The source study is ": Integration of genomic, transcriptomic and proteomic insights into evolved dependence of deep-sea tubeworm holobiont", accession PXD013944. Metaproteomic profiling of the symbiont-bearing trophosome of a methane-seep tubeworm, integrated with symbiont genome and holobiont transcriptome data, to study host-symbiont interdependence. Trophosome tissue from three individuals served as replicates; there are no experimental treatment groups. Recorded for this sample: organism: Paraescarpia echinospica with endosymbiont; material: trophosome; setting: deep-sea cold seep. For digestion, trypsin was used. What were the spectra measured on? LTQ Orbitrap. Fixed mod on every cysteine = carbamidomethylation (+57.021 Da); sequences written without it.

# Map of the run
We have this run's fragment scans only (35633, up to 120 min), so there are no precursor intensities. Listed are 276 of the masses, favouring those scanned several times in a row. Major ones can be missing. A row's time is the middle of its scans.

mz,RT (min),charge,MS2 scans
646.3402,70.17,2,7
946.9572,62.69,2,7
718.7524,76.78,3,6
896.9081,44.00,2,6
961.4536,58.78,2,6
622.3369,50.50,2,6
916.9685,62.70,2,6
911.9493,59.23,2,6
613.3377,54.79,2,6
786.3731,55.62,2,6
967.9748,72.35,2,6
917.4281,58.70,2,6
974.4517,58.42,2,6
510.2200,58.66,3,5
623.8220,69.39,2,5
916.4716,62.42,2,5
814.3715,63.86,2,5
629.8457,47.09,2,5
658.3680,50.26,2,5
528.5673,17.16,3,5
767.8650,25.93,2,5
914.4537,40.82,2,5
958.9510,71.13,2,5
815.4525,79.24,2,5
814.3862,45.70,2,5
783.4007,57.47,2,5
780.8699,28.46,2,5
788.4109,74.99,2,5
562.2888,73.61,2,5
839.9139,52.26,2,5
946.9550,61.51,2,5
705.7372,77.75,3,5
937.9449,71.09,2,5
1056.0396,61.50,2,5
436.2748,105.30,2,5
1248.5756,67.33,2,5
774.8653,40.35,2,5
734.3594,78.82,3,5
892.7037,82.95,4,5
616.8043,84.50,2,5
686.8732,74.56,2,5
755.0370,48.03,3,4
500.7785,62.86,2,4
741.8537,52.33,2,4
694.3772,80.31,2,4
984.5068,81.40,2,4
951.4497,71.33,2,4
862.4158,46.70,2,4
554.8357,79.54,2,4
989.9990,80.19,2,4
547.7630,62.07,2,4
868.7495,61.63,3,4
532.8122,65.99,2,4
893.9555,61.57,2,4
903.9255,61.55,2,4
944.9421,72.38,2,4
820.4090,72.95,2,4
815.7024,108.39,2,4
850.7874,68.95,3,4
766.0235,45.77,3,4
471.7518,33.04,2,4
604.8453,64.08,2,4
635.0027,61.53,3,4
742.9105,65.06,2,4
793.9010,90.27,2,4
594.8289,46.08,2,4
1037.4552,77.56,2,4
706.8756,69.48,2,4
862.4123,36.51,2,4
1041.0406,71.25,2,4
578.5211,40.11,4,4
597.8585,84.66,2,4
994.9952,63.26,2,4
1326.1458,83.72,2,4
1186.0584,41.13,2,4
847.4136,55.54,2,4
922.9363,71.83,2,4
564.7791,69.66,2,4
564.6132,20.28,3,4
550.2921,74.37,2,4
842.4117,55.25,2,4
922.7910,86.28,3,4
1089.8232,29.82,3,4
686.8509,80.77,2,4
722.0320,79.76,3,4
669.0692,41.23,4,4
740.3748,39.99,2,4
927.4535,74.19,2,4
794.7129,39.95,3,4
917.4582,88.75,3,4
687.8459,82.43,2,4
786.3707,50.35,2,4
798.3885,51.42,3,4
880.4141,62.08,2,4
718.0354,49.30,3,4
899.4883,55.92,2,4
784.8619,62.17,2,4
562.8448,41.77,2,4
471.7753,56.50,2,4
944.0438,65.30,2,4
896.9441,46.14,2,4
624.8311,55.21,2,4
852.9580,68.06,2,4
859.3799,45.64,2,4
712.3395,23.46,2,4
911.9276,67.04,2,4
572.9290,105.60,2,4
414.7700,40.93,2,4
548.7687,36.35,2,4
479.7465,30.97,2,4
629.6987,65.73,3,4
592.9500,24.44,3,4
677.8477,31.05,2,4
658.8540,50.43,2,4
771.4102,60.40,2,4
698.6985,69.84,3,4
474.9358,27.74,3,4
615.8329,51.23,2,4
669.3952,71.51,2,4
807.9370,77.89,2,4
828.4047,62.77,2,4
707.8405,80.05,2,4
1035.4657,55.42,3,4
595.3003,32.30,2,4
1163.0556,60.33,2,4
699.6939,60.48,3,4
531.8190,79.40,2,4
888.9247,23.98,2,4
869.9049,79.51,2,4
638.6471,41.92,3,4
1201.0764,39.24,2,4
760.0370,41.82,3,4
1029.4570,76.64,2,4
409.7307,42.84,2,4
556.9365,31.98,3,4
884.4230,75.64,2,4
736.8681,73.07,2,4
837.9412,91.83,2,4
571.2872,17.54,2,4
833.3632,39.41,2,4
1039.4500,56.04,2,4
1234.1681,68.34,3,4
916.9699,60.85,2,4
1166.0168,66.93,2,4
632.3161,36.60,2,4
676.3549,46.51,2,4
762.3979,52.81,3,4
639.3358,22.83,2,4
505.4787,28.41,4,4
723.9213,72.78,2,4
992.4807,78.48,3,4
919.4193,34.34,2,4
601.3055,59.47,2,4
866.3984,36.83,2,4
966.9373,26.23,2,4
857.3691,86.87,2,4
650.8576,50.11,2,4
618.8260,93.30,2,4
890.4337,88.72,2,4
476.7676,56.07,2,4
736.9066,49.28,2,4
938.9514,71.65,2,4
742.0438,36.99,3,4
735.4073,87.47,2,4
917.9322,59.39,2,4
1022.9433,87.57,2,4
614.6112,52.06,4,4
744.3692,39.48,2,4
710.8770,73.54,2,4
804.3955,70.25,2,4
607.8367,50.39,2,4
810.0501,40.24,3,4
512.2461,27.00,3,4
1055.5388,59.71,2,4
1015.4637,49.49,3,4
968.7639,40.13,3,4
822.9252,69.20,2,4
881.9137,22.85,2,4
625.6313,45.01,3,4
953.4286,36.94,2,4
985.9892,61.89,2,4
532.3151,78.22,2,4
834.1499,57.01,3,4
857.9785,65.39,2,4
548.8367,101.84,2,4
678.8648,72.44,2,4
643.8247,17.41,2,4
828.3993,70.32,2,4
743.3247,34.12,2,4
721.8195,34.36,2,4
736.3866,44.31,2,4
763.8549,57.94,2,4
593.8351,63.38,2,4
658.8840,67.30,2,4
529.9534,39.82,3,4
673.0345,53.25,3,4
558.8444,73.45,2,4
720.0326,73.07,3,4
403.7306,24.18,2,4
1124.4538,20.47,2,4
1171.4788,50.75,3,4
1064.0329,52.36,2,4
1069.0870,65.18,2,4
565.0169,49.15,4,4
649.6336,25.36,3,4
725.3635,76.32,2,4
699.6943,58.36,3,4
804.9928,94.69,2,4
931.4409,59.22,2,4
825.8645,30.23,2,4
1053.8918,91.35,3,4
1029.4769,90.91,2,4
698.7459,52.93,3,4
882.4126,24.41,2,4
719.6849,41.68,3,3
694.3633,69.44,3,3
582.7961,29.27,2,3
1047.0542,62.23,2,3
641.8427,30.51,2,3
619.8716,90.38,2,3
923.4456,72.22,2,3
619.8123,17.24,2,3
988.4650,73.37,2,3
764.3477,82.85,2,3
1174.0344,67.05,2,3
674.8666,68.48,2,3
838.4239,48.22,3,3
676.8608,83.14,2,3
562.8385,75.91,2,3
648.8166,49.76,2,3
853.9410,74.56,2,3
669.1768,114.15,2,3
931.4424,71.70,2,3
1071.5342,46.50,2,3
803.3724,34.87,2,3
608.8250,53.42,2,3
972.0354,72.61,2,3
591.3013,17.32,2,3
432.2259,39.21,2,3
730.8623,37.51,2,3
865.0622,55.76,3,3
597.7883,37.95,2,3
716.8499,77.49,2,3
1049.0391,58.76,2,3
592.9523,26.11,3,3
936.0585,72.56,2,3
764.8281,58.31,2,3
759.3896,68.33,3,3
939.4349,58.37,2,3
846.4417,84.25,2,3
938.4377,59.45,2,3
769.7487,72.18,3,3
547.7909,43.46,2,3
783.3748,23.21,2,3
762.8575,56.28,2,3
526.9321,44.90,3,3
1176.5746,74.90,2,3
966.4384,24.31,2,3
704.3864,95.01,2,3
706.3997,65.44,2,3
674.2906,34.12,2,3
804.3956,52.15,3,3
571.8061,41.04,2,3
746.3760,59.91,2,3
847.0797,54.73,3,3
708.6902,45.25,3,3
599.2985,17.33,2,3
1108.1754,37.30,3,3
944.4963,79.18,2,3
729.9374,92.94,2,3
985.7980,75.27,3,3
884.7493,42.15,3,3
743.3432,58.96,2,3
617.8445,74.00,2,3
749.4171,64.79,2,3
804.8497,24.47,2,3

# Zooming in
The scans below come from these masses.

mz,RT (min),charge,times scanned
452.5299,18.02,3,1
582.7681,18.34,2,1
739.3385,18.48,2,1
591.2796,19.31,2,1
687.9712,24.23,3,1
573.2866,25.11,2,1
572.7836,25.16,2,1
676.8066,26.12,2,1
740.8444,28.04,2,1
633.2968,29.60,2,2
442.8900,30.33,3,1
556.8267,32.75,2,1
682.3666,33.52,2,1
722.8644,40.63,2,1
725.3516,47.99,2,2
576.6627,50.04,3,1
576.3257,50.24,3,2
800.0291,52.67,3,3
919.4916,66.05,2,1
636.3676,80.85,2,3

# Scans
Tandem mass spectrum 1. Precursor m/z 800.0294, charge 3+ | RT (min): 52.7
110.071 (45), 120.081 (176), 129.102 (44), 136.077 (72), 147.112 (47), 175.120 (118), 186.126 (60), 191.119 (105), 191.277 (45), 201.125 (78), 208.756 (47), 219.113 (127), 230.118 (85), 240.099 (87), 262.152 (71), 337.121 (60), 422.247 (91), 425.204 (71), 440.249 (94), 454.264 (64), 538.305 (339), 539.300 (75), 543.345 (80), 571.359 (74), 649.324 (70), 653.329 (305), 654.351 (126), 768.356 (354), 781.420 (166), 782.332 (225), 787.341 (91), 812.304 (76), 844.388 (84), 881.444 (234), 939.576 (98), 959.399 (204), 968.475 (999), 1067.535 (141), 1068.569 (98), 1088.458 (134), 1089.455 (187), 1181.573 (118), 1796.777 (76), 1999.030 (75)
ID: FASTHNEGDEQNVSLDDYLSR picked at isotope +1, probability 99%
Ions assigned:
110.071 45 Imm-H
120.081 176 Imm-F
129.102 44 unassigned
136.077 72 Imm-Y
147.112 47 unassigned
175.120 118 y1+
186.126 60 unassigned
191.119 105 a2+
191.277 45 unassigned
201.125 78 internal SL
208.756 47 unassigned
219.113 127 b2+
230.118 85 unassigned
240.099 87 unassigned
262.152 71 y2+
337.121 60 unassigned
422.247 91 unassigned
425.204 71 unassigned
440.249 94 unassigned
454.264 64 unassigned
538.305 339 y4+
539.300 75 unassigned
543.345 80 unassigned
571.359 74 unassigned
649.324 70 unassigned
653.329 305 y5+
654.351 126 unassigned
768.356 354 y6+
781.420 166 unassigned
782.332 225 unassigned
787.341 91 b7+
812.304 76 unassigned
844.388 84 unassigned
881.444 234 y7+
939.576 98 unassigned
959.399 204 b9+
968.475 999 y8+
1067.535 141 y9+
1068.569 98 unassigned
1088.458 134 unassigned
1089.455 187 unassigned
1181.573 118 y10+
1796.777 76 unassigned
1999.030 75 unassigned

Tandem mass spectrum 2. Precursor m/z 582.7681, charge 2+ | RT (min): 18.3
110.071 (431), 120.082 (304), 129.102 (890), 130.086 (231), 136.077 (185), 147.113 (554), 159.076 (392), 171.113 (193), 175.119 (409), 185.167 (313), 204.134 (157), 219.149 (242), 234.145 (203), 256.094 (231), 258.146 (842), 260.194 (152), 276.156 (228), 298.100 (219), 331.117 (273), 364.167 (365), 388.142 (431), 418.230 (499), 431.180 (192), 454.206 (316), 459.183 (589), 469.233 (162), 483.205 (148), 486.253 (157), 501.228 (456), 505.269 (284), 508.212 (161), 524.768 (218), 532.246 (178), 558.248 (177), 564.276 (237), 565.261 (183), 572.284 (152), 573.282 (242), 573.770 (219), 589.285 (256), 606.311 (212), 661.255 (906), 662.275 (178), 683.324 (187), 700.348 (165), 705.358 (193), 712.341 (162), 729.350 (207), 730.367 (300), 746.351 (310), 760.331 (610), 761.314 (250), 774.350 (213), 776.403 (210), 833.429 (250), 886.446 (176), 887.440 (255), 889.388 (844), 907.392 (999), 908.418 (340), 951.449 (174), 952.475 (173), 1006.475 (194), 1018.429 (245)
ID: TGVFVCHCGK, probability 99%
Ions assigned:
110.071 431 Imm-H
120.082 304 Imm-F
129.102 890 y1-H2O+
130.086 231 y1-NH3+
136.077 185 unassigned
147.113 554 y1+
159.076 392 b2+
171.113 193 unassigned
175.119 409 unassigned
185.167 313 unassigned
204.134 157 y2+
219.149 242 unassigned
234.145 203 unassigned
256.094 231 unassigned
258.146 842 b3+
260.194 152 unassigned
276.156 228 unassigned
298.100 219 unassigned
331.117 273 unassigned
364.167 365 y3+
388.142 431 unassigned
418.230 499 unassigned
431.180 192 unassigned
454.206 316 y7++
459.183 589 unassigned
469.233 162 unassigned
483.205 148 unassigned
486.253 157 unassigned
501.228 456 y4+
505.269 284 unassigned
508.212 161 unassigned
524.768 218 unassigned
532.246 178 y9++
558.248 177 unassigned
564.276 237 unassigned
565.261 183 unassigned
572.284 152 unassigned
573.282 242 unassigned
573.770 219 parent-H2O++
589.285 256 unassigned
606.311 212 unassigned
661.255 906 y5+
662.275 178 unassigned
683.324 187 unassigned
700.348 165 unassigned
705.358 193 unassigned
712.341 162 unassigned
729.350 207 unassigned
730.367 300 unassigned
746.351 310 unassigned
760.331 610 y6+
761.314 250 unassigned
774.350 213 unassigned
776.403 210 unassigned
833.429 250 unassigned
886.446 176 unassigned
887.440 255 unassigned
889.388 844 unassigned
907.392 999 y7+
908.418 340 unassigned
951.449 174 unassigned
952.475 173 unassigned
1006.475 194 y8+
1018.429 245 b9+

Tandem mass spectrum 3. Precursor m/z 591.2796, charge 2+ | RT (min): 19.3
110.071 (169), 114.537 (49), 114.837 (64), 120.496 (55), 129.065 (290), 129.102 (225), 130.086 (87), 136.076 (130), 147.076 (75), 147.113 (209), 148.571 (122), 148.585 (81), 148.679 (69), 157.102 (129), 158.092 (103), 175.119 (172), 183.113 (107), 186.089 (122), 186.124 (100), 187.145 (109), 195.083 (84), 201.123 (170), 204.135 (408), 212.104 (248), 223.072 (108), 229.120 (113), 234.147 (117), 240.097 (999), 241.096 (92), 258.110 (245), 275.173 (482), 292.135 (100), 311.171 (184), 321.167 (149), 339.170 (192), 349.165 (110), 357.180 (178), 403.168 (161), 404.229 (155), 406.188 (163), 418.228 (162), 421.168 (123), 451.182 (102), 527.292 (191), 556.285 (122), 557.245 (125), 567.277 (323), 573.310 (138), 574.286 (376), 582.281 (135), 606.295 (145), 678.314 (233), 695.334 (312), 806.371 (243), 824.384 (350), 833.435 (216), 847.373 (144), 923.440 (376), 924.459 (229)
ID: EQVEQYEAGK picked at isotope +1, probability 99%
Ions assigned:
110.071 169 unassigned
114.537 49 unassigned
114.837 64 unassigned
120.496 55 unassigned
129.065 290 internal AG
129.102 225 y1-H2O+
130.086 87 y1-NH3+
136.076 130 Imm-Y
147.076 75 unassigned
147.113 209 y1+
148.571 122 unassigned
148.585 81 unassigned
148.679 69 unassigned
157.102 129 unassigned
158.092 103 unassigned
175.119 172 unassigned
183.113 107 unassigned
186.089 122 unassigned
186.124 100 y2-H2O+
187.145 109 unassigned
195.083 84 unassigned
201.123 170 internal VE-CO
204.135 408 y2+
212.104 248 unassigned
223.072 108 unassigned
229.120 113 internal VE
234.147 117 unassigned
240.097 999 b2-H2O+
241.096 92 unassigned
258.110 245 b2+
275.173 482 y3+
292.135 100 unassigned
311.171 184 unassigned
321.167 149 unassigned
339.170 192 b3-H2O+
349.165 110 unassigned
357.180 178 b3+
403.168 161 unassigned
404.229 155 unassigned
406.188 163 unassigned
418.228 162 unassigned
421.168 123 unassigned
451.182 102 unassigned
527.292 191 unassigned
556.285 122 unassigned
557.245 125 unassigned
567.277 323 y5+
573.310 138 unassigned
574.286 376 unassigned
582.281 135 unassigned
606.295 145 unassigned
678.314 233 y6-NH3+
695.334 312 y6+
806.371 243 y7-H2O+
824.384 350 y7+
833.435 216 unassigned
847.373 144 unassigned
923.440 376 y8+
924.459 229 unassigned

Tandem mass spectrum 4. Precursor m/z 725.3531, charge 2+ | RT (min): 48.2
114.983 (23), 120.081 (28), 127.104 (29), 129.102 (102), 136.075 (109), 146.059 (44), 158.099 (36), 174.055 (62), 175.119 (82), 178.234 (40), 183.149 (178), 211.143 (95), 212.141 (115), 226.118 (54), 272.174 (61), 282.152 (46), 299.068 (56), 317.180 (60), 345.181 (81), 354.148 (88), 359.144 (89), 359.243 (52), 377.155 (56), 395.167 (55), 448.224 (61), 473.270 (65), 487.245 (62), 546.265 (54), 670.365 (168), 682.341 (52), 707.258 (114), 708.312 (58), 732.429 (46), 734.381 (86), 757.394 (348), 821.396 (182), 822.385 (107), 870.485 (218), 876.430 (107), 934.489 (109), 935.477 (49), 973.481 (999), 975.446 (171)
ID: MSTGVPGSSMELPR picked at isotope +1, probability 80%
Ions assigned:
114.983 23 unassigned
120.081 28 unassigned
127.104 29 unassigned
129.102 102 unassigned
136.075 109 unassigned
146.059 44 unassigned
158.099 36 unassigned
174.055 62 unassigned
175.119 82 y1+
178.234 40 unassigned
183.149 178 unassigned
211.143 95 unassigned
212.141 115 unassigned
226.118 54 unassigned
272.174 61 y2+
282.152 46 unassigned
299.068 56 unassigned
317.180 60 unassigned
345.181 81 internal STGV
354.148 88 unassigned
359.144 89 b4-H2O+
359.243 52 unassigned
377.155 56 b4+
395.167 55 unassigned
448.224 61 unassigned
473.270 65 unassigned
487.245 62 y9++
546.265 54 unassigned
670.365 168 unassigned
682.341 52 unassigned
707.258 114 unassigned
708.312 58 unassigned
732.429 46 unassigned
734.381 86 unassigned
757.394 348 unassigned
821.396 182 unassigned
822.385 107 unassigned
870.485 218 unassigned
876.430 107 y8+
934.489 109 unassigned
935.477 49 unassigned
973.481 999 y9+
975.446 171 unassigned

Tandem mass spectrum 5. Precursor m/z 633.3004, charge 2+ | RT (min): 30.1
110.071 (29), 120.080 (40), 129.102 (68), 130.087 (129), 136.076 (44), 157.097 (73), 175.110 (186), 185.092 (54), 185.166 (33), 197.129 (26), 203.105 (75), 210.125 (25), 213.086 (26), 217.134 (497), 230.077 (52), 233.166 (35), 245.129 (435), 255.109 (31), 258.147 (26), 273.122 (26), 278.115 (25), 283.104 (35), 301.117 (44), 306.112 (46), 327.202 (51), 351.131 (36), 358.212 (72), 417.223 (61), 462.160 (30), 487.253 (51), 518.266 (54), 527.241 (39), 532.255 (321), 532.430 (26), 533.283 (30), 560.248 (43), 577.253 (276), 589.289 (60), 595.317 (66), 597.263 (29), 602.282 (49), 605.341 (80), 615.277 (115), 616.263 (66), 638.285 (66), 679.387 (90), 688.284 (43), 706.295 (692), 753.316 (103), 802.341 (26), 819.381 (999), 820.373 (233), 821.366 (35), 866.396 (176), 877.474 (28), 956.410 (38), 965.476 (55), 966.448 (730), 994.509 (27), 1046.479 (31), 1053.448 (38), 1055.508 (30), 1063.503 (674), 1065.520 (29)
ID: TTPFIECNGAR, probability 99%
Ions assigned:
110.071 29 unassigned
120.080 40 Imm-F
129.102 68 unassigned
130.087 129 unassigned
136.076 44 unassigned
157.097 73 unassigned
175.110 186 a2+
185.092 54 b2-H2O+
185.166 33 unassigned
197.129 26 unassigned
203.105 75 b2+
210.125 25 unassigned
213.086 26 unassigned
217.134 497 internal PF-CO
230.077 52 unassigned
233.166 35 unassigned
245.129 435 internal PF
255.109 31 unassigned
258.147 26 unassigned
273.122 26 unassigned
278.115 25 unassigned
283.104 35 unassigned
301.117 44 unassigned
306.112 46 unassigned
327.202 51 unassigned
351.131 36 unassigned
358.212 72 internal PFI
417.223 61 y4+
462.160 30 unassigned
487.253 51 unassigned
518.266 54 unassigned
527.241 39 unassigned
532.255 321 y9++
532.430 26 unassigned
533.283 30 unassigned
560.248 43 unassigned
577.253 276 y5+
589.289 60 unassigned
595.317 66 unassigned
597.263 29 unassigned
602.282 49 unassigned
605.341 80 unassigned
615.277 115 unassigned
616.263 66 unassigned
638.285 66 unassigned
679.387 90 unassigned
688.284 43 y6-H2O+
706.295 692 y6+
753.316 103 unassigned
802.341 26 unassigned
819.381 999 y7+
820.373 233 unassigned
821.366 35 unassigned
866.396 176 unassigned
877.474 28 unassigned
956.410 38 unassigned
965.476 55 unassigned
966.448 730 y8+
994.509 27 unassigned
1046.479 31 y9-NH3+
1053.448 38 unassigned
1055.508 30 unassigned
1063.503 674 y9+
1065.520 29 unassigned

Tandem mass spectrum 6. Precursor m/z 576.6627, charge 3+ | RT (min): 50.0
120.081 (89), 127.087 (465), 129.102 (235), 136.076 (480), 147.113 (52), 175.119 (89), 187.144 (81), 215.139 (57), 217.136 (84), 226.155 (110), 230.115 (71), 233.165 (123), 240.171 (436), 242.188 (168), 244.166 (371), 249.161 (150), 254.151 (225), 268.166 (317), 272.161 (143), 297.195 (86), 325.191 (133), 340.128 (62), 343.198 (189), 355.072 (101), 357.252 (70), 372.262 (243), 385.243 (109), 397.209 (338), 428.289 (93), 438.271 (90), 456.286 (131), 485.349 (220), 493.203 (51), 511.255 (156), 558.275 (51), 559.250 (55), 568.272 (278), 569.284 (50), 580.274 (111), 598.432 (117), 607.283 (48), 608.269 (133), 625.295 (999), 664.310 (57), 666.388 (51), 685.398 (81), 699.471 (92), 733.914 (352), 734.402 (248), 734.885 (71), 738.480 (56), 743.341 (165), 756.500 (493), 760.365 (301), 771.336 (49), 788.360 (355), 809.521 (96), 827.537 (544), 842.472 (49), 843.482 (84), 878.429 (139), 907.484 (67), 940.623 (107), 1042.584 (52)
ID: not identified

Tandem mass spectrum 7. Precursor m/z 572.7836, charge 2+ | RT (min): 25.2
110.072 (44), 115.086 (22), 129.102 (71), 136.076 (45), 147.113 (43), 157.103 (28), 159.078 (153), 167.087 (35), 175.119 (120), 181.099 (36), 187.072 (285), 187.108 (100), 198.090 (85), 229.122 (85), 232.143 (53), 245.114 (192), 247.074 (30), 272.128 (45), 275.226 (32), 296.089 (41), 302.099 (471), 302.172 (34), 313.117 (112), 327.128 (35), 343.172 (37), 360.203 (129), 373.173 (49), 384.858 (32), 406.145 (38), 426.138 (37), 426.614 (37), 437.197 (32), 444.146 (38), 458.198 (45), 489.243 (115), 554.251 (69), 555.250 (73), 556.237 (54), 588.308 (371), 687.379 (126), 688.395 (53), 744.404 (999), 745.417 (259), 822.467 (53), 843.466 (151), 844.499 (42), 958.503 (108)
ID: DADVGVVEANR, probability 99%
Ions assigned:
110.072 44 unassigned
115.086 22 unassigned
129.102 71 unassigned
136.076 45 unassigned
147.113 43 unassigned
157.103 28 unassigned
159.078 153 a2+
167.087 35 unassigned
175.119 120 y1+
181.099 36 unassigned
187.072 285 b2+
187.108 100 unassigned
198.090 85 unassigned
229.122 85 unassigned
232.143 53 unassigned
245.114 192 unassigned
247.074 30 unassigned
272.128 45 unassigned
275.226 32 unassigned
296.089 41 unassigned
302.099 471 b3+
302.172 34 unassigned
313.117 112 unassigned
327.128 35 unassigned
343.172 37 y3-NH3+
360.203 129 y3+
373.173 49 unassigned
384.858 32 unassigned
406.145 38 unassigned
426.138 37 unassigned
426.614 37 unassigned
437.197 32 unassigned
444.146 38 unassigned
458.198 45 unassigned
489.243 115 y4+
554.251 69 unassigned
555.250 73 unassigned
556.237 54 unassigned
588.308 371 y5+
687.379 126 y6+
688.395 53 unassigned
744.404 999 y7+
745.417 259 unassigned
822.467 53 unassigned
843.466 151 y8+
844.499 42 unassigned
958.503 108 y9+

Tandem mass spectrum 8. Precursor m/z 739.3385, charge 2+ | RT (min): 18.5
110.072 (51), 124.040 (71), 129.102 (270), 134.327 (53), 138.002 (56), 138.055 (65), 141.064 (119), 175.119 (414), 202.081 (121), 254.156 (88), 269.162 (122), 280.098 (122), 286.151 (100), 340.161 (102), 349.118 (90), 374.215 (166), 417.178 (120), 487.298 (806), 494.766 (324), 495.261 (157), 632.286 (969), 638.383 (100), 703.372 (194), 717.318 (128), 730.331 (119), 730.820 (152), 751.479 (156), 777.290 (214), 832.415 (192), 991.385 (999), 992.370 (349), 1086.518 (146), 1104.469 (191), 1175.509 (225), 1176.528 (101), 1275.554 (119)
ID: VDCDRETDIAQR, probability 99%
Ions assigned:
110.072 51 unassigned
124.040 71 unassigned
129.102 270 unassigned
134.327 53 unassigned
138.002 56 unassigned
138.055 65 unassigned
141.064 119 unassigned
175.119 414 y1+
202.081 121 unassigned
254.156 88 unassigned
269.162 122 unassigned
280.098 122 unassigned
286.151 100 y2-NH3+
340.161 102 unassigned
349.118 90 unassigned
374.215 166 y3+
417.178 120 unassigned
487.298 806 y4+
494.766 324 y8++
495.261 157 unassigned
632.286 969 y10++
638.383 100 unassigned
703.372 194 y6+
717.318 128 unassigned
730.331 119 parent-H2O++
730.820 152 parent-NH3++
751.479 156 unassigned
777.290 214 unassigned
832.415 192 y7+
991.385 999 b8+
992.370 349 unassigned
1086.518 146 y9-NH3+
1104.469 191 b9+
1175.509 225 b10+
1176.528 101 unassigned
1275.554 119 unassigned

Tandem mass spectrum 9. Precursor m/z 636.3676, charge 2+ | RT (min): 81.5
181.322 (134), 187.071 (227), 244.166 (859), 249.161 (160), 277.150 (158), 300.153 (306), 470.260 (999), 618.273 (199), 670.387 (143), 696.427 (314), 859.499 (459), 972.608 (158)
ID: EGLLYLIPEPK, probability 99%
Ions assigned:
181.322 134 unassigned
187.071 227 b2+
244.166 859 y2+
249.161 160 unassigned
277.150 158 unassigned
300.153 306 b3+
470.260 999 y4+
618.273 199 unassigned
670.387 143 unassigned
696.427 314 y6+
859.499 459 y7+
972.608 158 unassigned

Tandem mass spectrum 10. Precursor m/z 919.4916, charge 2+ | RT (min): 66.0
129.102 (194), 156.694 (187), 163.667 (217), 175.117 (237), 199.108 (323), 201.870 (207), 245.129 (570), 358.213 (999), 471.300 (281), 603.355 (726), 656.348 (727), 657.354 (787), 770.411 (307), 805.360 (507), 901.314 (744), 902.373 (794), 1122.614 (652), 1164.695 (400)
ID: unknown

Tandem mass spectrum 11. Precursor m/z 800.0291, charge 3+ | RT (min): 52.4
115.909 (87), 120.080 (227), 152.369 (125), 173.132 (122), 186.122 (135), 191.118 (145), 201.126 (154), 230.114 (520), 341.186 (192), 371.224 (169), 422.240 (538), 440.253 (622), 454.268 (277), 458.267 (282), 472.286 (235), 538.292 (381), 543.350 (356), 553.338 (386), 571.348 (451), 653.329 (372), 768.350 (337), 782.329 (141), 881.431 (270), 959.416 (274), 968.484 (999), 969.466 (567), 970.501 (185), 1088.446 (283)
ID: FASTHNEGDEQNVSLDDYLSR picked at isotope +1, probability 90%
Ions assigned:
115.909 87 unassigned
120.080 227 Imm-F
152.369 125 unassigned
173.132 122 unassigned
186.122 135 unassigned
191.118 145 a2+
201.126 154 unassigned
230.114 520 unassigned
341.186 192 unassigned
371.224 169 unassigned
422.240 538 unassigned
440.253 622 unassigned
454.268 277 unassigned
458.267 282 unassigned
472.286 235 unassigned
538.292 381 y4+
543.350 356 unassigned
553.338 386 unassigned
571.348 451 unassigned
653.329 372 y5+
768.350 337 y6+
782.329 141 unassigned
881.431 270 y7+
959.416 274 unassigned
968.484 999 y8+
969.466 567 unassigned
970.501 185 unassigned
1088.446 283 b10+

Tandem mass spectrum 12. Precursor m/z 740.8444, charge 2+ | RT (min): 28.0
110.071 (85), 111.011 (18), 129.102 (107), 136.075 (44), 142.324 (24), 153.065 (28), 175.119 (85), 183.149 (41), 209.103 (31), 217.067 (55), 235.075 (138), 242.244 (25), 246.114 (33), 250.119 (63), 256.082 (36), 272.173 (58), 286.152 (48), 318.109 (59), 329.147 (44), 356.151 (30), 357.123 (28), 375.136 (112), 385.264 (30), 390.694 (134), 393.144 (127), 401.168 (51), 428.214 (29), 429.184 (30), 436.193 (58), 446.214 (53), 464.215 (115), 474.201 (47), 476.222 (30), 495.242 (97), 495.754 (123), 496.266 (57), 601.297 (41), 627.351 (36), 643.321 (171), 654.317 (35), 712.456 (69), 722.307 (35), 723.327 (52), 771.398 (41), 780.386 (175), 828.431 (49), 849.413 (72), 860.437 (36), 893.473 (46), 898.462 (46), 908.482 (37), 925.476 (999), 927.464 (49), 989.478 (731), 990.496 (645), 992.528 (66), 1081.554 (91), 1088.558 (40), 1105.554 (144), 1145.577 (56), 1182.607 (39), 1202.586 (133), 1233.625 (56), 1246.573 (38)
ID: M[Oxidation]STGVPGSSM[Oxidation]ELPR, probability 85%
Ions assigned:
110.071 85 unassigned
111.011 18 unassigned
129.102 107 unassigned
136.075 44 unassigned
142.324 24 unassigned
153.065 28 unassigned
175.119 85 y1+
183.149 41 unassigned
209.103 31 unassigned
217.067 55 b2-H2O+
235.075 138 b2+
242.244 25 unassigned
246.114 33 unassigned
250.119 63 unassigned
256.082 36 unassigned
272.173 58 y2+
286.152 48 unassigned
318.109 59 b3-H2O+
329.147 44 b4-CH4SO+
356.151 30 unassigned
357.123 28 unassigned
375.136 112 b4-H2O+
385.264 30 y3+
390.694 134 unassigned
393.144 127 b4+
401.168 51 unassigned
428.214 29 b5-CH4SO+
429.184 30 unassigned
436.193 58 unassigned
446.214 53 unassigned
464.215 115 unassigned
474.201 47 b5-H2O+
476.222 30 unassigned
495.242 97 y9++
495.754 123 unassigned
496.266 57 unassigned
601.297 41 unassigned
627.351 36 unassigned
643.321 171 y5-H2O+
654.317 35 unassigned
712.456 69 unassigned
722.307 35 unassigned
723.327 52 unassigned
771.398 41 unassigned
780.386 175 unassigned
828.431 49 unassigned
849.413 72 unassigned
860.437 36 unassigned
893.473 46 unassigned
898.462 46 unassigned
908.482 37 unassigned
925.476 999 y9-CH4SO+
927.464 49 unassigned
989.478 731 y9+
990.496 645 unassigned
992.528 66 unassigned
1081.554 91 unassigned
1088.558 40 y10+
1105.554 144 unassigned
1145.577 56 y11+
1182.607 39 unassigned
1202.586 133 unassigned
1233.625 56 unassigned
1246.573 38 unassigned

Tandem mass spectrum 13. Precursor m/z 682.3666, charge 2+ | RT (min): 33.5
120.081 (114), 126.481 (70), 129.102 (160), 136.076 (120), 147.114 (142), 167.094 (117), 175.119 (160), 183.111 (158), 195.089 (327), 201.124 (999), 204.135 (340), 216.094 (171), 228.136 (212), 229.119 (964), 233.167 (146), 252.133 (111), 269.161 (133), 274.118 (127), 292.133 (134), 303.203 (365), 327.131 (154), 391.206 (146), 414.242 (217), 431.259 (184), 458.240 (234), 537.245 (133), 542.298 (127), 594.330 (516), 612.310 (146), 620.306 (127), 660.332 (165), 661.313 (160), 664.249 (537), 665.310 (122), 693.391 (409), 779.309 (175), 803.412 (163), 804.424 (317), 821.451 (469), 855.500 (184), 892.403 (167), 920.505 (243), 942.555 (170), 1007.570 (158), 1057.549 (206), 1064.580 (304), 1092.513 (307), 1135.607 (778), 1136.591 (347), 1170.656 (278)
ID: VEAGSVQVYQVGK, probability 99%
Ions assigned:
120.081 114 unassigned
126.481 70 unassigned
129.102 160 y1-H2O+
136.076 120 Imm-Y
147.114 142 y1+
167.094 117 unassigned
175.119 160 unassigned
183.111 158 unassigned
195.089 327 unassigned
201.124 999 a2+
204.135 340 y2+
216.094 171 unassigned
228.136 212 internal VQ
229.119 964 b2+
233.167 146 unassigned
252.133 111 unassigned
269.161 133 unassigned
274.118 127 unassigned
292.133 134 unassigned
303.203 365 y3+
327.131 154 unassigned
391.206 146 unassigned
414.242 217 y4-NH3+
431.259 184 y4+
458.240 234 unassigned
537.245 133 unassigned
542.298 127 unassigned
594.330 516 y5+
612.310 146 unassigned
620.306 127 unassigned
660.332 165 unassigned
661.313 160 unassigned
664.249 537 unassigned
665.310 122 unassigned
693.391 409 y6+
779.309 175 unassigned
803.412 163 unassigned
804.424 317 y7-NH3+
821.451 469 y7+
855.500 184 unassigned
892.403 167 unassigned
920.505 243 y8+
942.555 170 unassigned
1007.570 158 y9+
1057.549 206 unassigned
1064.580 304 y10+
1092.513 307 unassigned
1135.607 778 y11+
1136.591 347 unassigned
1170.656 278 unassigned

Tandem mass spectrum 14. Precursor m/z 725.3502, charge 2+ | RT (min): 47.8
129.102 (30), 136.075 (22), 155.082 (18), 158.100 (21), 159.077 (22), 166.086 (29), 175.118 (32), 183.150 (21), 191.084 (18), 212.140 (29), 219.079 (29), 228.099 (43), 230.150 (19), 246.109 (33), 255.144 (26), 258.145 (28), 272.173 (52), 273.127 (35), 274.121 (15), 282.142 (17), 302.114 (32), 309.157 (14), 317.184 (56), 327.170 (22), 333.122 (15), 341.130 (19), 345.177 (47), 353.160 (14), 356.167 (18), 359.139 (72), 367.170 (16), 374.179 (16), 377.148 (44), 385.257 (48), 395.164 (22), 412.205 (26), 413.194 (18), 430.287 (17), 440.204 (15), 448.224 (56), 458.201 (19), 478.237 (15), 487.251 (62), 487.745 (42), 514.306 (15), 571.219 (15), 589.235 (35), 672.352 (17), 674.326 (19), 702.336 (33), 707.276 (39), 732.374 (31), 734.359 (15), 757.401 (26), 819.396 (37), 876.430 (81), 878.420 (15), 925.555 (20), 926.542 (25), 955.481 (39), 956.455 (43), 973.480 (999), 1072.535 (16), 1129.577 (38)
ID: MSTGVPGSSMELPR picked at isotope +1, probability 99%
Ions assigned:
129.102 30 unassigned
136.075 22 unassigned
155.082 18 internal PG
158.100 21 unassigned
159.077 22 internal TG
166.086 29 unassigned
175.118 32 y1+
183.150 21 unassigned
191.084 18 a2+
212.140 29 unassigned
219.079 29 b2+
228.099 43 internal STG-H2O
230.150 19 unassigned
246.109 33 internal STG
255.144 26 y2-NH3+
258.145 28 internal TGV
272.173 52 y2+
273.127 35 unassigned
274.121 15 unassigned
282.142 17 unassigned
302.114 32 b3-H2O+
309.157 14 unassigned
317.184 56 unassigned
327.170 22 unassigned
333.122 15 unassigned
341.130 19 unassigned
345.177 47 internal STGV
353.160 14 unassigned
356.167 18 unassigned
359.139 72 b4-H2O+
367.170 16 unassigned
374.179 16 unassigned
377.148 44 b4+
385.257 48 y3+
395.164 22 unassigned
412.205 26 unassigned
413.194 18 unassigned
430.287 17 unassigned
440.204 15 unassigned
448.224 56 unassigned
458.201 19 b5-H2O+
478.237 15 y9-H2O++
487.251 62 y9++
487.745 42 unassigned
514.306 15 y4+
571.219 15 unassigned
589.235 35 unassigned
672.352 17 unassigned
674.326 19 unassigned
702.336 33 unassigned
707.276 39 unassigned
732.374 31 y6+
734.359 15 unassigned
757.401 26 unassigned
819.396 37 y7+
876.430 81 y8+
878.420 15 unassigned
925.555 20 unassigned
926.542 25 unassigned
955.481 39 y9-H2O+
956.455 43 y9-NH3+
973.480 999 y9+
1072.535 16 y10+
1129.577 38 y11+

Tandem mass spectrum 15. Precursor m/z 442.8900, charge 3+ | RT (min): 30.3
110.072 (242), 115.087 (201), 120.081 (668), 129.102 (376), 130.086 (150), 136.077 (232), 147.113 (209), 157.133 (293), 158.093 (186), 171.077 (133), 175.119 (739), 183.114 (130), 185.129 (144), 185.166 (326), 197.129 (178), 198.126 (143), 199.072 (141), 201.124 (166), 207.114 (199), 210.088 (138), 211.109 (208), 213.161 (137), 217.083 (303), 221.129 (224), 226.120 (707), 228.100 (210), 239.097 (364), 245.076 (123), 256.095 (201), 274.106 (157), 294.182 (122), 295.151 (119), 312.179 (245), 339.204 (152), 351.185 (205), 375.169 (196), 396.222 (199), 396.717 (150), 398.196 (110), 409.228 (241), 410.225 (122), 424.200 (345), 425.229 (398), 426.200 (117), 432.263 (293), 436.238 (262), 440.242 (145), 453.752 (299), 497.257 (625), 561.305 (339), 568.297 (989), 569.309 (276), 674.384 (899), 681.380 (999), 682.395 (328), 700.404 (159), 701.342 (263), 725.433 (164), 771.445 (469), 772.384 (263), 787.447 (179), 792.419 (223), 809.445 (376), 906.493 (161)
ID: DGTFPQLAGQHR, probability 98%
Ions assigned:
110.072 242 Imm-H
115.087 201 unassigned
120.081 668 Imm-F
129.102 376 unassigned
130.086 150 unassigned
136.077 232 unassigned
147.113 209 unassigned
157.133 293 unassigned
158.093 186 y1-NH3+
171.077 133 unassigned
175.119 739 y1+
183.114 130 unassigned
185.129 144 unassigned
185.166 326 unassigned
197.129 178 unassigned
198.126 143 unassigned
199.072 141 unassigned
201.124 166 unassigned
207.114 199 unassigned
210.088 138 unassigned
211.109 208 unassigned
213.161 137 unassigned
217.083 303 unassigned
221.129 224 unassigned
226.120 707 unassigned
228.100 210 unassigned
239.097 364 unassigned
245.076 123 unassigned
256.095 201 b3-H2O+
274.106 157 b3+
294.182 122 unassigned
295.151 119 y2-NH3+
312.179 245 y2+
339.204 152 internal PQL
351.185 205 unassigned
375.169 196 unassigned
396.222 199 unassigned
396.717 150 unassigned
398.196 110 unassigned
409.228 241 unassigned
410.225 122 unassigned
424.200 345 unassigned
425.229 398 unassigned
426.200 117 unassigned
432.263 293 unassigned
436.238 262 unassigned
440.242 145 y3+
453.752 299 y8++
497.257 625 y4+
561.305 339 unassigned
568.297 989 y5+
569.309 276 unassigned
674.384 899 unassigned
681.380 999 y6+
682.395 328 unassigned
700.404 159 unassigned
701.342 263 unassigned
725.433 164 unassigned
771.445 469 unassigned
772.384 263 unassigned
787.447 179 unassigned
792.419 223 y7-NH3+
809.445 376 y7+
906.493 161 y8+

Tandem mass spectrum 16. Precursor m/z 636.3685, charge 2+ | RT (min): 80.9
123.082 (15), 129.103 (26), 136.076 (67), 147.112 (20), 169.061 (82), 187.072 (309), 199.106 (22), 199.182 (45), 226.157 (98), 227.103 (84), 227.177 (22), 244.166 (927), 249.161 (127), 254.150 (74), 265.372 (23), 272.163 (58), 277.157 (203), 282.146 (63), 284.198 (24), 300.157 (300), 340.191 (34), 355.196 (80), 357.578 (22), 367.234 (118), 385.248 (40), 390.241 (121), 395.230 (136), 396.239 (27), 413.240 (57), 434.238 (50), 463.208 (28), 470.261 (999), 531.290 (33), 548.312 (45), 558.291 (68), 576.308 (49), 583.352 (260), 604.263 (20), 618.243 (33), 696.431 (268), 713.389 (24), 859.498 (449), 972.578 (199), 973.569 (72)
Same precursor as scan 9. Shared peaks include scan 9's b2+, b3+, y2+, y4+, y6+ and y7+.
ID: EGLLYLIPEPK, probability 99%
Ions assigned:
123.082 15 unassigned
129.103 26 y1-H2O+
136.076 67 Imm-Y
147.112 20 y1+
169.061 82 b2-H2O+
187.072 309 b2+
199.106 22 unassigned
199.182 45 internal LL-CO
226.157 98 y2-H2O+
227.103 84 internal PE
227.177 22 internal LL
244.166 927 y2+
249.161 127 internal LY-CO
254.150 74 unassigned
265.372 23 unassigned
272.163 58 a3+
277.157 203 internal LY
282.146 63 b3-H2O+
284.198 24 internal GLL
300.157 300 b3+
340.191 34 unassigned
355.196 80 y3-H2O+
357.578 22 unassigned
367.234 118 unassigned
385.248 40 a4+
390.241 121 internal LLY
395.230 136 b4-H2O+
396.239 27 unassigned
413.240 57 b4+
434.238 50 unassigned
463.208 28 unassigned
470.261 999 y4+
531.290 33 unassigned
548.312 45 a5+
558.291 68 b5-H2O+
576.308 49 b5+
583.352 260 y5+
604.263 20 unassigned
618.243 33 unassigned
696.431 268 y6+
713.389 24 unassigned
859.498 449 y7+
972.578 199 y8+
973.569 72 unassigned

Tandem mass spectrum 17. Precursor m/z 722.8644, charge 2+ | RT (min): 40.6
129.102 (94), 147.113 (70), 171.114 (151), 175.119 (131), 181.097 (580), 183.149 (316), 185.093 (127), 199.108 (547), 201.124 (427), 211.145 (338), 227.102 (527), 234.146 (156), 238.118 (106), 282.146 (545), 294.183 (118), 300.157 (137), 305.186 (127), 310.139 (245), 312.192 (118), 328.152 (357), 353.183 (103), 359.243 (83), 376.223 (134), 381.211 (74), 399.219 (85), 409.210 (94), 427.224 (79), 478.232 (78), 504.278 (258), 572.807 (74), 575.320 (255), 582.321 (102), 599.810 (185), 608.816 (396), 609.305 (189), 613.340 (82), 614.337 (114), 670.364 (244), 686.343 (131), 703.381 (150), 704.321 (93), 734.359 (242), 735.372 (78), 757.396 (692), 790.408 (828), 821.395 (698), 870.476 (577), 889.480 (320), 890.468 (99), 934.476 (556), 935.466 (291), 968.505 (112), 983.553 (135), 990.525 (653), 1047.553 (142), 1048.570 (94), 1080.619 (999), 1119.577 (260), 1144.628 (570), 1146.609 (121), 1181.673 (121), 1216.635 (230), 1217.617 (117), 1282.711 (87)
ID: DIPETVSQAGAAASK, probability 90%
Ions assigned:
129.102 94 y1-H2O+
147.113 70 y1+
171.114 151 unassigned
175.119 131 unassigned
181.097 580 unassigned
183.149 316 unassigned
185.093 127 unassigned
199.108 547 unassigned
201.124 427 a2+
211.145 338 unassigned
227.102 527 unassigned
234.146 156 y2+
238.118 106 unassigned
282.146 545 unassigned
294.183 118 unassigned
300.157 137 unassigned
305.186 127 y3+
310.139 245 unassigned
312.192 118 unassigned
328.152 357 internal PET
353.183 103 unassigned
359.243 83 unassigned
376.223 134 y4+
381.211 74 unassigned
399.219 85 unassigned
409.210 94 unassigned
427.224 79 internal PETV
478.232 78 unassigned
504.278 258 y6+
572.807 74 unassigned
575.320 255 y7+
582.321 102 unassigned
599.810 185 y13-H2O++
608.816 396 y13++
609.305 189 unassigned
613.340 82 unassigned
614.337 114 unassigned
670.364 244 unassigned
686.343 131 y8-NH3+
703.381 150 y8+
704.321 93 unassigned
734.359 242 unassigned
735.372 78 unassigned
757.396 692 unassigned
790.408 828 y9+
821.395 698 unassigned
870.476 577 unassigned
889.480 320 y10+
890.468 99 unassigned
934.476 556 unassigned
935.466 291 unassigned
968.505 112 unassigned
983.553 135 unassigned
990.525 653 y11+
1047.553 142 unassigned
1048.570 94 unassigned
1080.619 999 unassigned
1119.577 260 y12+
1144.628 570 unassigned
1146.609 121 unassigned
1181.673 121 unassigned
1216.635 230 y13+
1217.617 117 unassigned
1282.711 87 unassigned

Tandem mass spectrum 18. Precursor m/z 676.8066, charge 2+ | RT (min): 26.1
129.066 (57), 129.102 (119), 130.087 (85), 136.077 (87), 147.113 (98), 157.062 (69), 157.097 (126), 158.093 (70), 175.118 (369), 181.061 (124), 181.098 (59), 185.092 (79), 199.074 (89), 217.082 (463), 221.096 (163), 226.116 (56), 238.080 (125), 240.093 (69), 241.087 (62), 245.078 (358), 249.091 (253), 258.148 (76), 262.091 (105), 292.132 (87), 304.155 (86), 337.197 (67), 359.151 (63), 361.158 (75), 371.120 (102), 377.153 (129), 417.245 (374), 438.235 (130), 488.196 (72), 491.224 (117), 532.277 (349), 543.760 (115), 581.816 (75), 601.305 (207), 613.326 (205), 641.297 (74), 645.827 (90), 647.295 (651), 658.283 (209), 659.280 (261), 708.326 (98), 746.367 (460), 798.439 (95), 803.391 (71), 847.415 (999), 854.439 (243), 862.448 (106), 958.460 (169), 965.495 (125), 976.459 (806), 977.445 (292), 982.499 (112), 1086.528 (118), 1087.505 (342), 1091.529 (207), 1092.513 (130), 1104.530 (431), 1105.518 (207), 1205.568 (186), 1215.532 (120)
ID: M[Oxidation]TQETVDDLER, probability 99%
Ions assigned:
129.066 57 unassigned
129.102 119 unassigned
130.087 85 unassigned
136.077 87 unassigned
147.113 98 unassigned
157.062 69 unassigned
157.097 126 unassigned
158.093 70 y1-NH3+
175.118 369 y1+
181.061 124 unassigned
181.098 59 unassigned
185.092 79 b2-CH4SO+
199.074 89 unassigned
217.082 463 unassigned
221.096 163 a2+
226.116 56 unassigned
238.080 125 unassigned
240.093 69 unassigned
241.087 62 unassigned
245.078 358 unassigned
249.091 253 b2+
258.148 76 unassigned
262.091 105 unassigned
292.132 87 unassigned
304.155 86 unassigned
337.197 67 unassigned
359.151 63 unassigned
361.158 75 unassigned
371.120 102 unassigned
377.153 129 b3+
417.245 374 y3+
438.235 130 unassigned
488.196 72 unassigned
491.224 117 unassigned
532.277 349 y4+
543.760 115 y9-H2O++
581.816 75 unassigned
601.305 207 unassigned
613.326 205 unassigned
641.297 74 unassigned
645.827 90 unassigned
647.295 651 y5+
658.283 209 unassigned
659.280 261 unassigned
708.326 98 unassigned
746.367 460 y6+
798.439 95 unassigned
803.391 71 unassigned
847.415 999 y7+
854.439 243 unassigned
862.448 106 unassigned
958.460 169 y8-H2O+
965.495 125 unassigned
976.459 806 y8+
977.445 292 unassigned
982.499 112 unassigned
1086.528 118 unassigned
1087.505 342 y9-NH3+
1091.529 207 unassigned
1092.513 130 unassigned
1104.530 431 y9+
1105.518 207 unassigned
1205.568 186 y10+
1215.532 120 unassigned

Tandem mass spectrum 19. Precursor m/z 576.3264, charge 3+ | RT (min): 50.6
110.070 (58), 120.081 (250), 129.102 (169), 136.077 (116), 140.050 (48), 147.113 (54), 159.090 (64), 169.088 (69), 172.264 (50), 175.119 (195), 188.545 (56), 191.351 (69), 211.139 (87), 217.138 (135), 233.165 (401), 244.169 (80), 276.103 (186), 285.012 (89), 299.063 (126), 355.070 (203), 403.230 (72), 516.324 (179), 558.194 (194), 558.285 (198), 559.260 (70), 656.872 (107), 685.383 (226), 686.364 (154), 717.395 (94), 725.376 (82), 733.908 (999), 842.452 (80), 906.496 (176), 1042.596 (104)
ID: IFPGNRPTNTLLLDR, probability 90%
Ions assigned:
110.070 58 unassigned
120.081 250 Imm-F
129.102 169 unassigned
136.077 116 unassigned
140.050 48 unassigned
147.113 54 unassigned
159.090 64 unassigned
169.088 69 unassigned
172.264 50 unassigned
175.119 195 y1+
188.545 56 unassigned
191.351 69 unassigned
211.139 87 unassigned
217.138 135 unassigned
233.165 401 a2+
244.169 80 unassigned
276.103 186 unassigned
285.012 89 unassigned
299.063 126 unassigned
355.070 203 unassigned
403.230 72 y3+
516.324 179 y4+
558.194 194 unassigned
558.285 198 unassigned
559.260 70 unassigned
656.872 107 y11++
685.383 226 b6+
686.364 154 unassigned
717.395 94 unassigned
725.376 82 unassigned
733.908 999 y13++
842.452 80 unassigned
906.496 176 unassigned
1042.596 104 y9+

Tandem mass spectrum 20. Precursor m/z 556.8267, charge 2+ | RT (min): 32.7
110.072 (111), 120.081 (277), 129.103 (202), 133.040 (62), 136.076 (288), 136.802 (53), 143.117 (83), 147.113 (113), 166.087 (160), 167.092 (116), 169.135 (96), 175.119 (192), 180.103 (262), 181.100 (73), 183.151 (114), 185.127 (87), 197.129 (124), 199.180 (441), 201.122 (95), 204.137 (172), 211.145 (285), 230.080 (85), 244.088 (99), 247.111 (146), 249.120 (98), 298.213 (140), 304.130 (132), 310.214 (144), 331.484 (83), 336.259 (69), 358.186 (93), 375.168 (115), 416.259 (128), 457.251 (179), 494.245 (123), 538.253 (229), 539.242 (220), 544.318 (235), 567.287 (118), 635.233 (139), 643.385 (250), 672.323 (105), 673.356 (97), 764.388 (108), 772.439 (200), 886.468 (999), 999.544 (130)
ID: IINEVQGIAR, probability 99%
Ions assigned:
110.072 111 unassigned
120.081 277 unassigned
129.103 202 unassigned
133.040 62 unassigned
136.076 288 unassigned
136.802 53 unassigned
143.117 83 unassigned
147.113 113 unassigned
166.087 160 unassigned
167.092 116 unassigned
169.135 96 unassigned
175.119 192 y1+
180.103 262 unassigned
181.100 73 unassigned
183.151 114 unassigned
185.127 87 unassigned
197.129 124 unassigned
199.180 441 a2+
201.122 95 unassigned
204.137 172 unassigned
211.145 285 unassigned
230.080 85 unassigned
244.088 99 unassigned
247.111 146 unassigned
249.120 98 unassigned
298.213 140 unassigned
304.130 132 unassigned
310.214 144 unassigned
331.484 83 unassigned
336.259 69 unassigned
358.186 93 unassigned
375.168 115 unassigned
416.259 128 y4+
457.251 179 unassigned
494.245 123 unassigned
538.253 229 unassigned
539.242 220 unassigned
544.318 235 y5+
567.287 118 unassigned
635.233 139 unassigned
643.385 250 y6+
672.323 105 unassigned
673.356 97 unassigned
764.388 108 unassigned
772.439 200 y7+
886.468 999 y8+
999.544 130 y9+

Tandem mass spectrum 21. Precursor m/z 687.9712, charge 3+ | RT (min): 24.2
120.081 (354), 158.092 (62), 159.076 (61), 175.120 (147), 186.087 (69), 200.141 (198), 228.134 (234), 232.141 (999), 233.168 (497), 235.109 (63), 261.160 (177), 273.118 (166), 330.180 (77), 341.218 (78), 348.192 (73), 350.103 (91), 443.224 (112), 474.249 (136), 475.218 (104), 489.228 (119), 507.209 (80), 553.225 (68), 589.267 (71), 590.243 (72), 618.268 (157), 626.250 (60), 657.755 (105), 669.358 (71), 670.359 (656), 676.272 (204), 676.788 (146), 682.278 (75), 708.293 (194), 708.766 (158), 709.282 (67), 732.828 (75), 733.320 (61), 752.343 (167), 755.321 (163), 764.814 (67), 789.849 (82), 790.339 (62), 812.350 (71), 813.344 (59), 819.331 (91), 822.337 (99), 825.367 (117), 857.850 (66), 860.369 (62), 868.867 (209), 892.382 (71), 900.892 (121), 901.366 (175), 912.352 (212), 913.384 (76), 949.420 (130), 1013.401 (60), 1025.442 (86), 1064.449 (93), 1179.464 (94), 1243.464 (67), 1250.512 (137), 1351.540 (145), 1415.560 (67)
ID: no peptide assigned

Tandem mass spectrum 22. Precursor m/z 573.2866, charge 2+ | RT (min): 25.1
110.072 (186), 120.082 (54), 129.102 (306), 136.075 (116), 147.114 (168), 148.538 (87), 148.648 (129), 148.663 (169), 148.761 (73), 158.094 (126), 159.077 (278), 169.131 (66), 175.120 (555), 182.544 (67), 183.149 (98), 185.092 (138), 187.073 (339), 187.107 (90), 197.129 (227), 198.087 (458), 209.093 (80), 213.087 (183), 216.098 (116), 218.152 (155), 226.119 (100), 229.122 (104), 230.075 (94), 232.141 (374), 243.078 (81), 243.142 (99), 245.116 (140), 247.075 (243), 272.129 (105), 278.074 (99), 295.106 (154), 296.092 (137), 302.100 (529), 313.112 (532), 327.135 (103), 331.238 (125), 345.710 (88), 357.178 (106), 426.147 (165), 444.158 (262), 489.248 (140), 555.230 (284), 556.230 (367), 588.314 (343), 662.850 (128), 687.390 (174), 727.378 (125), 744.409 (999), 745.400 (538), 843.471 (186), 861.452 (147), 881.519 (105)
ID: DADVGVVEANR picked at isotope +1, probability 99%
Ions assigned:
110.072 186 unassigned
120.082 54 unassigned
129.102 306 unassigned
136.075 116 unassigned
147.114 168 unassigned
148.538 87 unassigned
148.648 129 unassigned
148.663 169 unassigned
148.761 73 unassigned
158.094 126 y1-NH3+
159.077 278 a2+
169.131 66 unassigned
175.120 555 y1+
182.544 67 unassigned
183.149 98 unassigned
185.092 138 unassigned
187.073 339 b2+
187.107 90 unassigned
197.129 227 unassigned
198.087 458 unassigned
209.093 80 unassigned
213.087 183 unassigned
216.098 116 unassigned
218.152 155 unassigned
226.119 100 unassigned
229.122 104 unassigned
230.075 94 unassigned
232.141 374 unassigned
243.078 81 unassigned
243.142 99 unassigned
245.116 140 unassigned
247.075 243 unassigned
272.129 105 unassigned
278.074 99 unassigned
295.106 154 unassigned
296.092 137 unassigned
302.100 529 b3+
313.112 532 unassigned
327.135 103 unassigned
331.238 125 unassigned
345.710 88 unassigned
357.178 106 unassigned
426.147 165 unassigned
444.158 262 unassigned
489.248 140 y4+
555.230 284 unassigned
556.230 367 unassigned
588.314 343 y5+
662.850 128 unassigned
687.390 174 y6+
727.378 125 y7-NH3+
744.409 999 y7+
745.400 538 unassigned
843.471 186 y8+
861.452 147 unassigned
881.519 105 unassigned

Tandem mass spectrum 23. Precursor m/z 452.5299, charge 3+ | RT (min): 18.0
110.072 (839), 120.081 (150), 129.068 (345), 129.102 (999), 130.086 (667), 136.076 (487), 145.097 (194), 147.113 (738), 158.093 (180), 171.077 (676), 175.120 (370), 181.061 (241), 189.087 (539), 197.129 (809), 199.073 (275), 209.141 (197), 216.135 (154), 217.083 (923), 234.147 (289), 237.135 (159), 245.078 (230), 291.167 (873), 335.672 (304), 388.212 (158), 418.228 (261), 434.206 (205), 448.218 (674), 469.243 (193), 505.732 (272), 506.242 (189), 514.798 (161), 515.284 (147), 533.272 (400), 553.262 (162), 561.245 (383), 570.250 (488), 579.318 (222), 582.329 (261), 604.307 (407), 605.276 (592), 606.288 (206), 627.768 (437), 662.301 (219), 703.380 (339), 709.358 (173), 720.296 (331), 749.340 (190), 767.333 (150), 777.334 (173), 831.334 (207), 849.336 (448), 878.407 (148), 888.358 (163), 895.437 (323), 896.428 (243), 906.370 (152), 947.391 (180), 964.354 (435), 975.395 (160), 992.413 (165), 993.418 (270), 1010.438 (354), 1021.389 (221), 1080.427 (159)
ID: no confident match

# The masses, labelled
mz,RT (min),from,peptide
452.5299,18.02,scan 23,unknown
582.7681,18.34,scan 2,TGVFVCHCGK
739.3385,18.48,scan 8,VDCDRETDIAQR
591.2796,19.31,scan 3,EQVEQYEAGK picked at isotope +1
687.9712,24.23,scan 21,unknown
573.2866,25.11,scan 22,DADVGVVEANR picked at isotope +1
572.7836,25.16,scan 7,DADVGVVEANR
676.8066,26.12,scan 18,M[Oxidation]TQETVDDLER
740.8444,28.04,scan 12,M[Oxidation]STGVPGSSM[Oxidation]ELPR
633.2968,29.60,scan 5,TTPFIECNGAR
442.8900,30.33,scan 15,DGTFPQLAGQHR
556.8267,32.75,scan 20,IINEVQGIAR
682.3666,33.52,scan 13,VEAGSVQVYQVGK
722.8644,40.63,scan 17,DIPETVSQAGAAASK
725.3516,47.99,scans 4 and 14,MSTGVPGSSMELPR picked at isotope +1
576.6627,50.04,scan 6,unknown
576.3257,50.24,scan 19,IFPGNRPTNTLLLDR
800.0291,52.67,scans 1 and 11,FASTHNEGDEQNVSLDDYLSR picked at isotope +1
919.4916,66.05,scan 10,unknown
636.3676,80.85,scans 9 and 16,EGLLYLIPEPK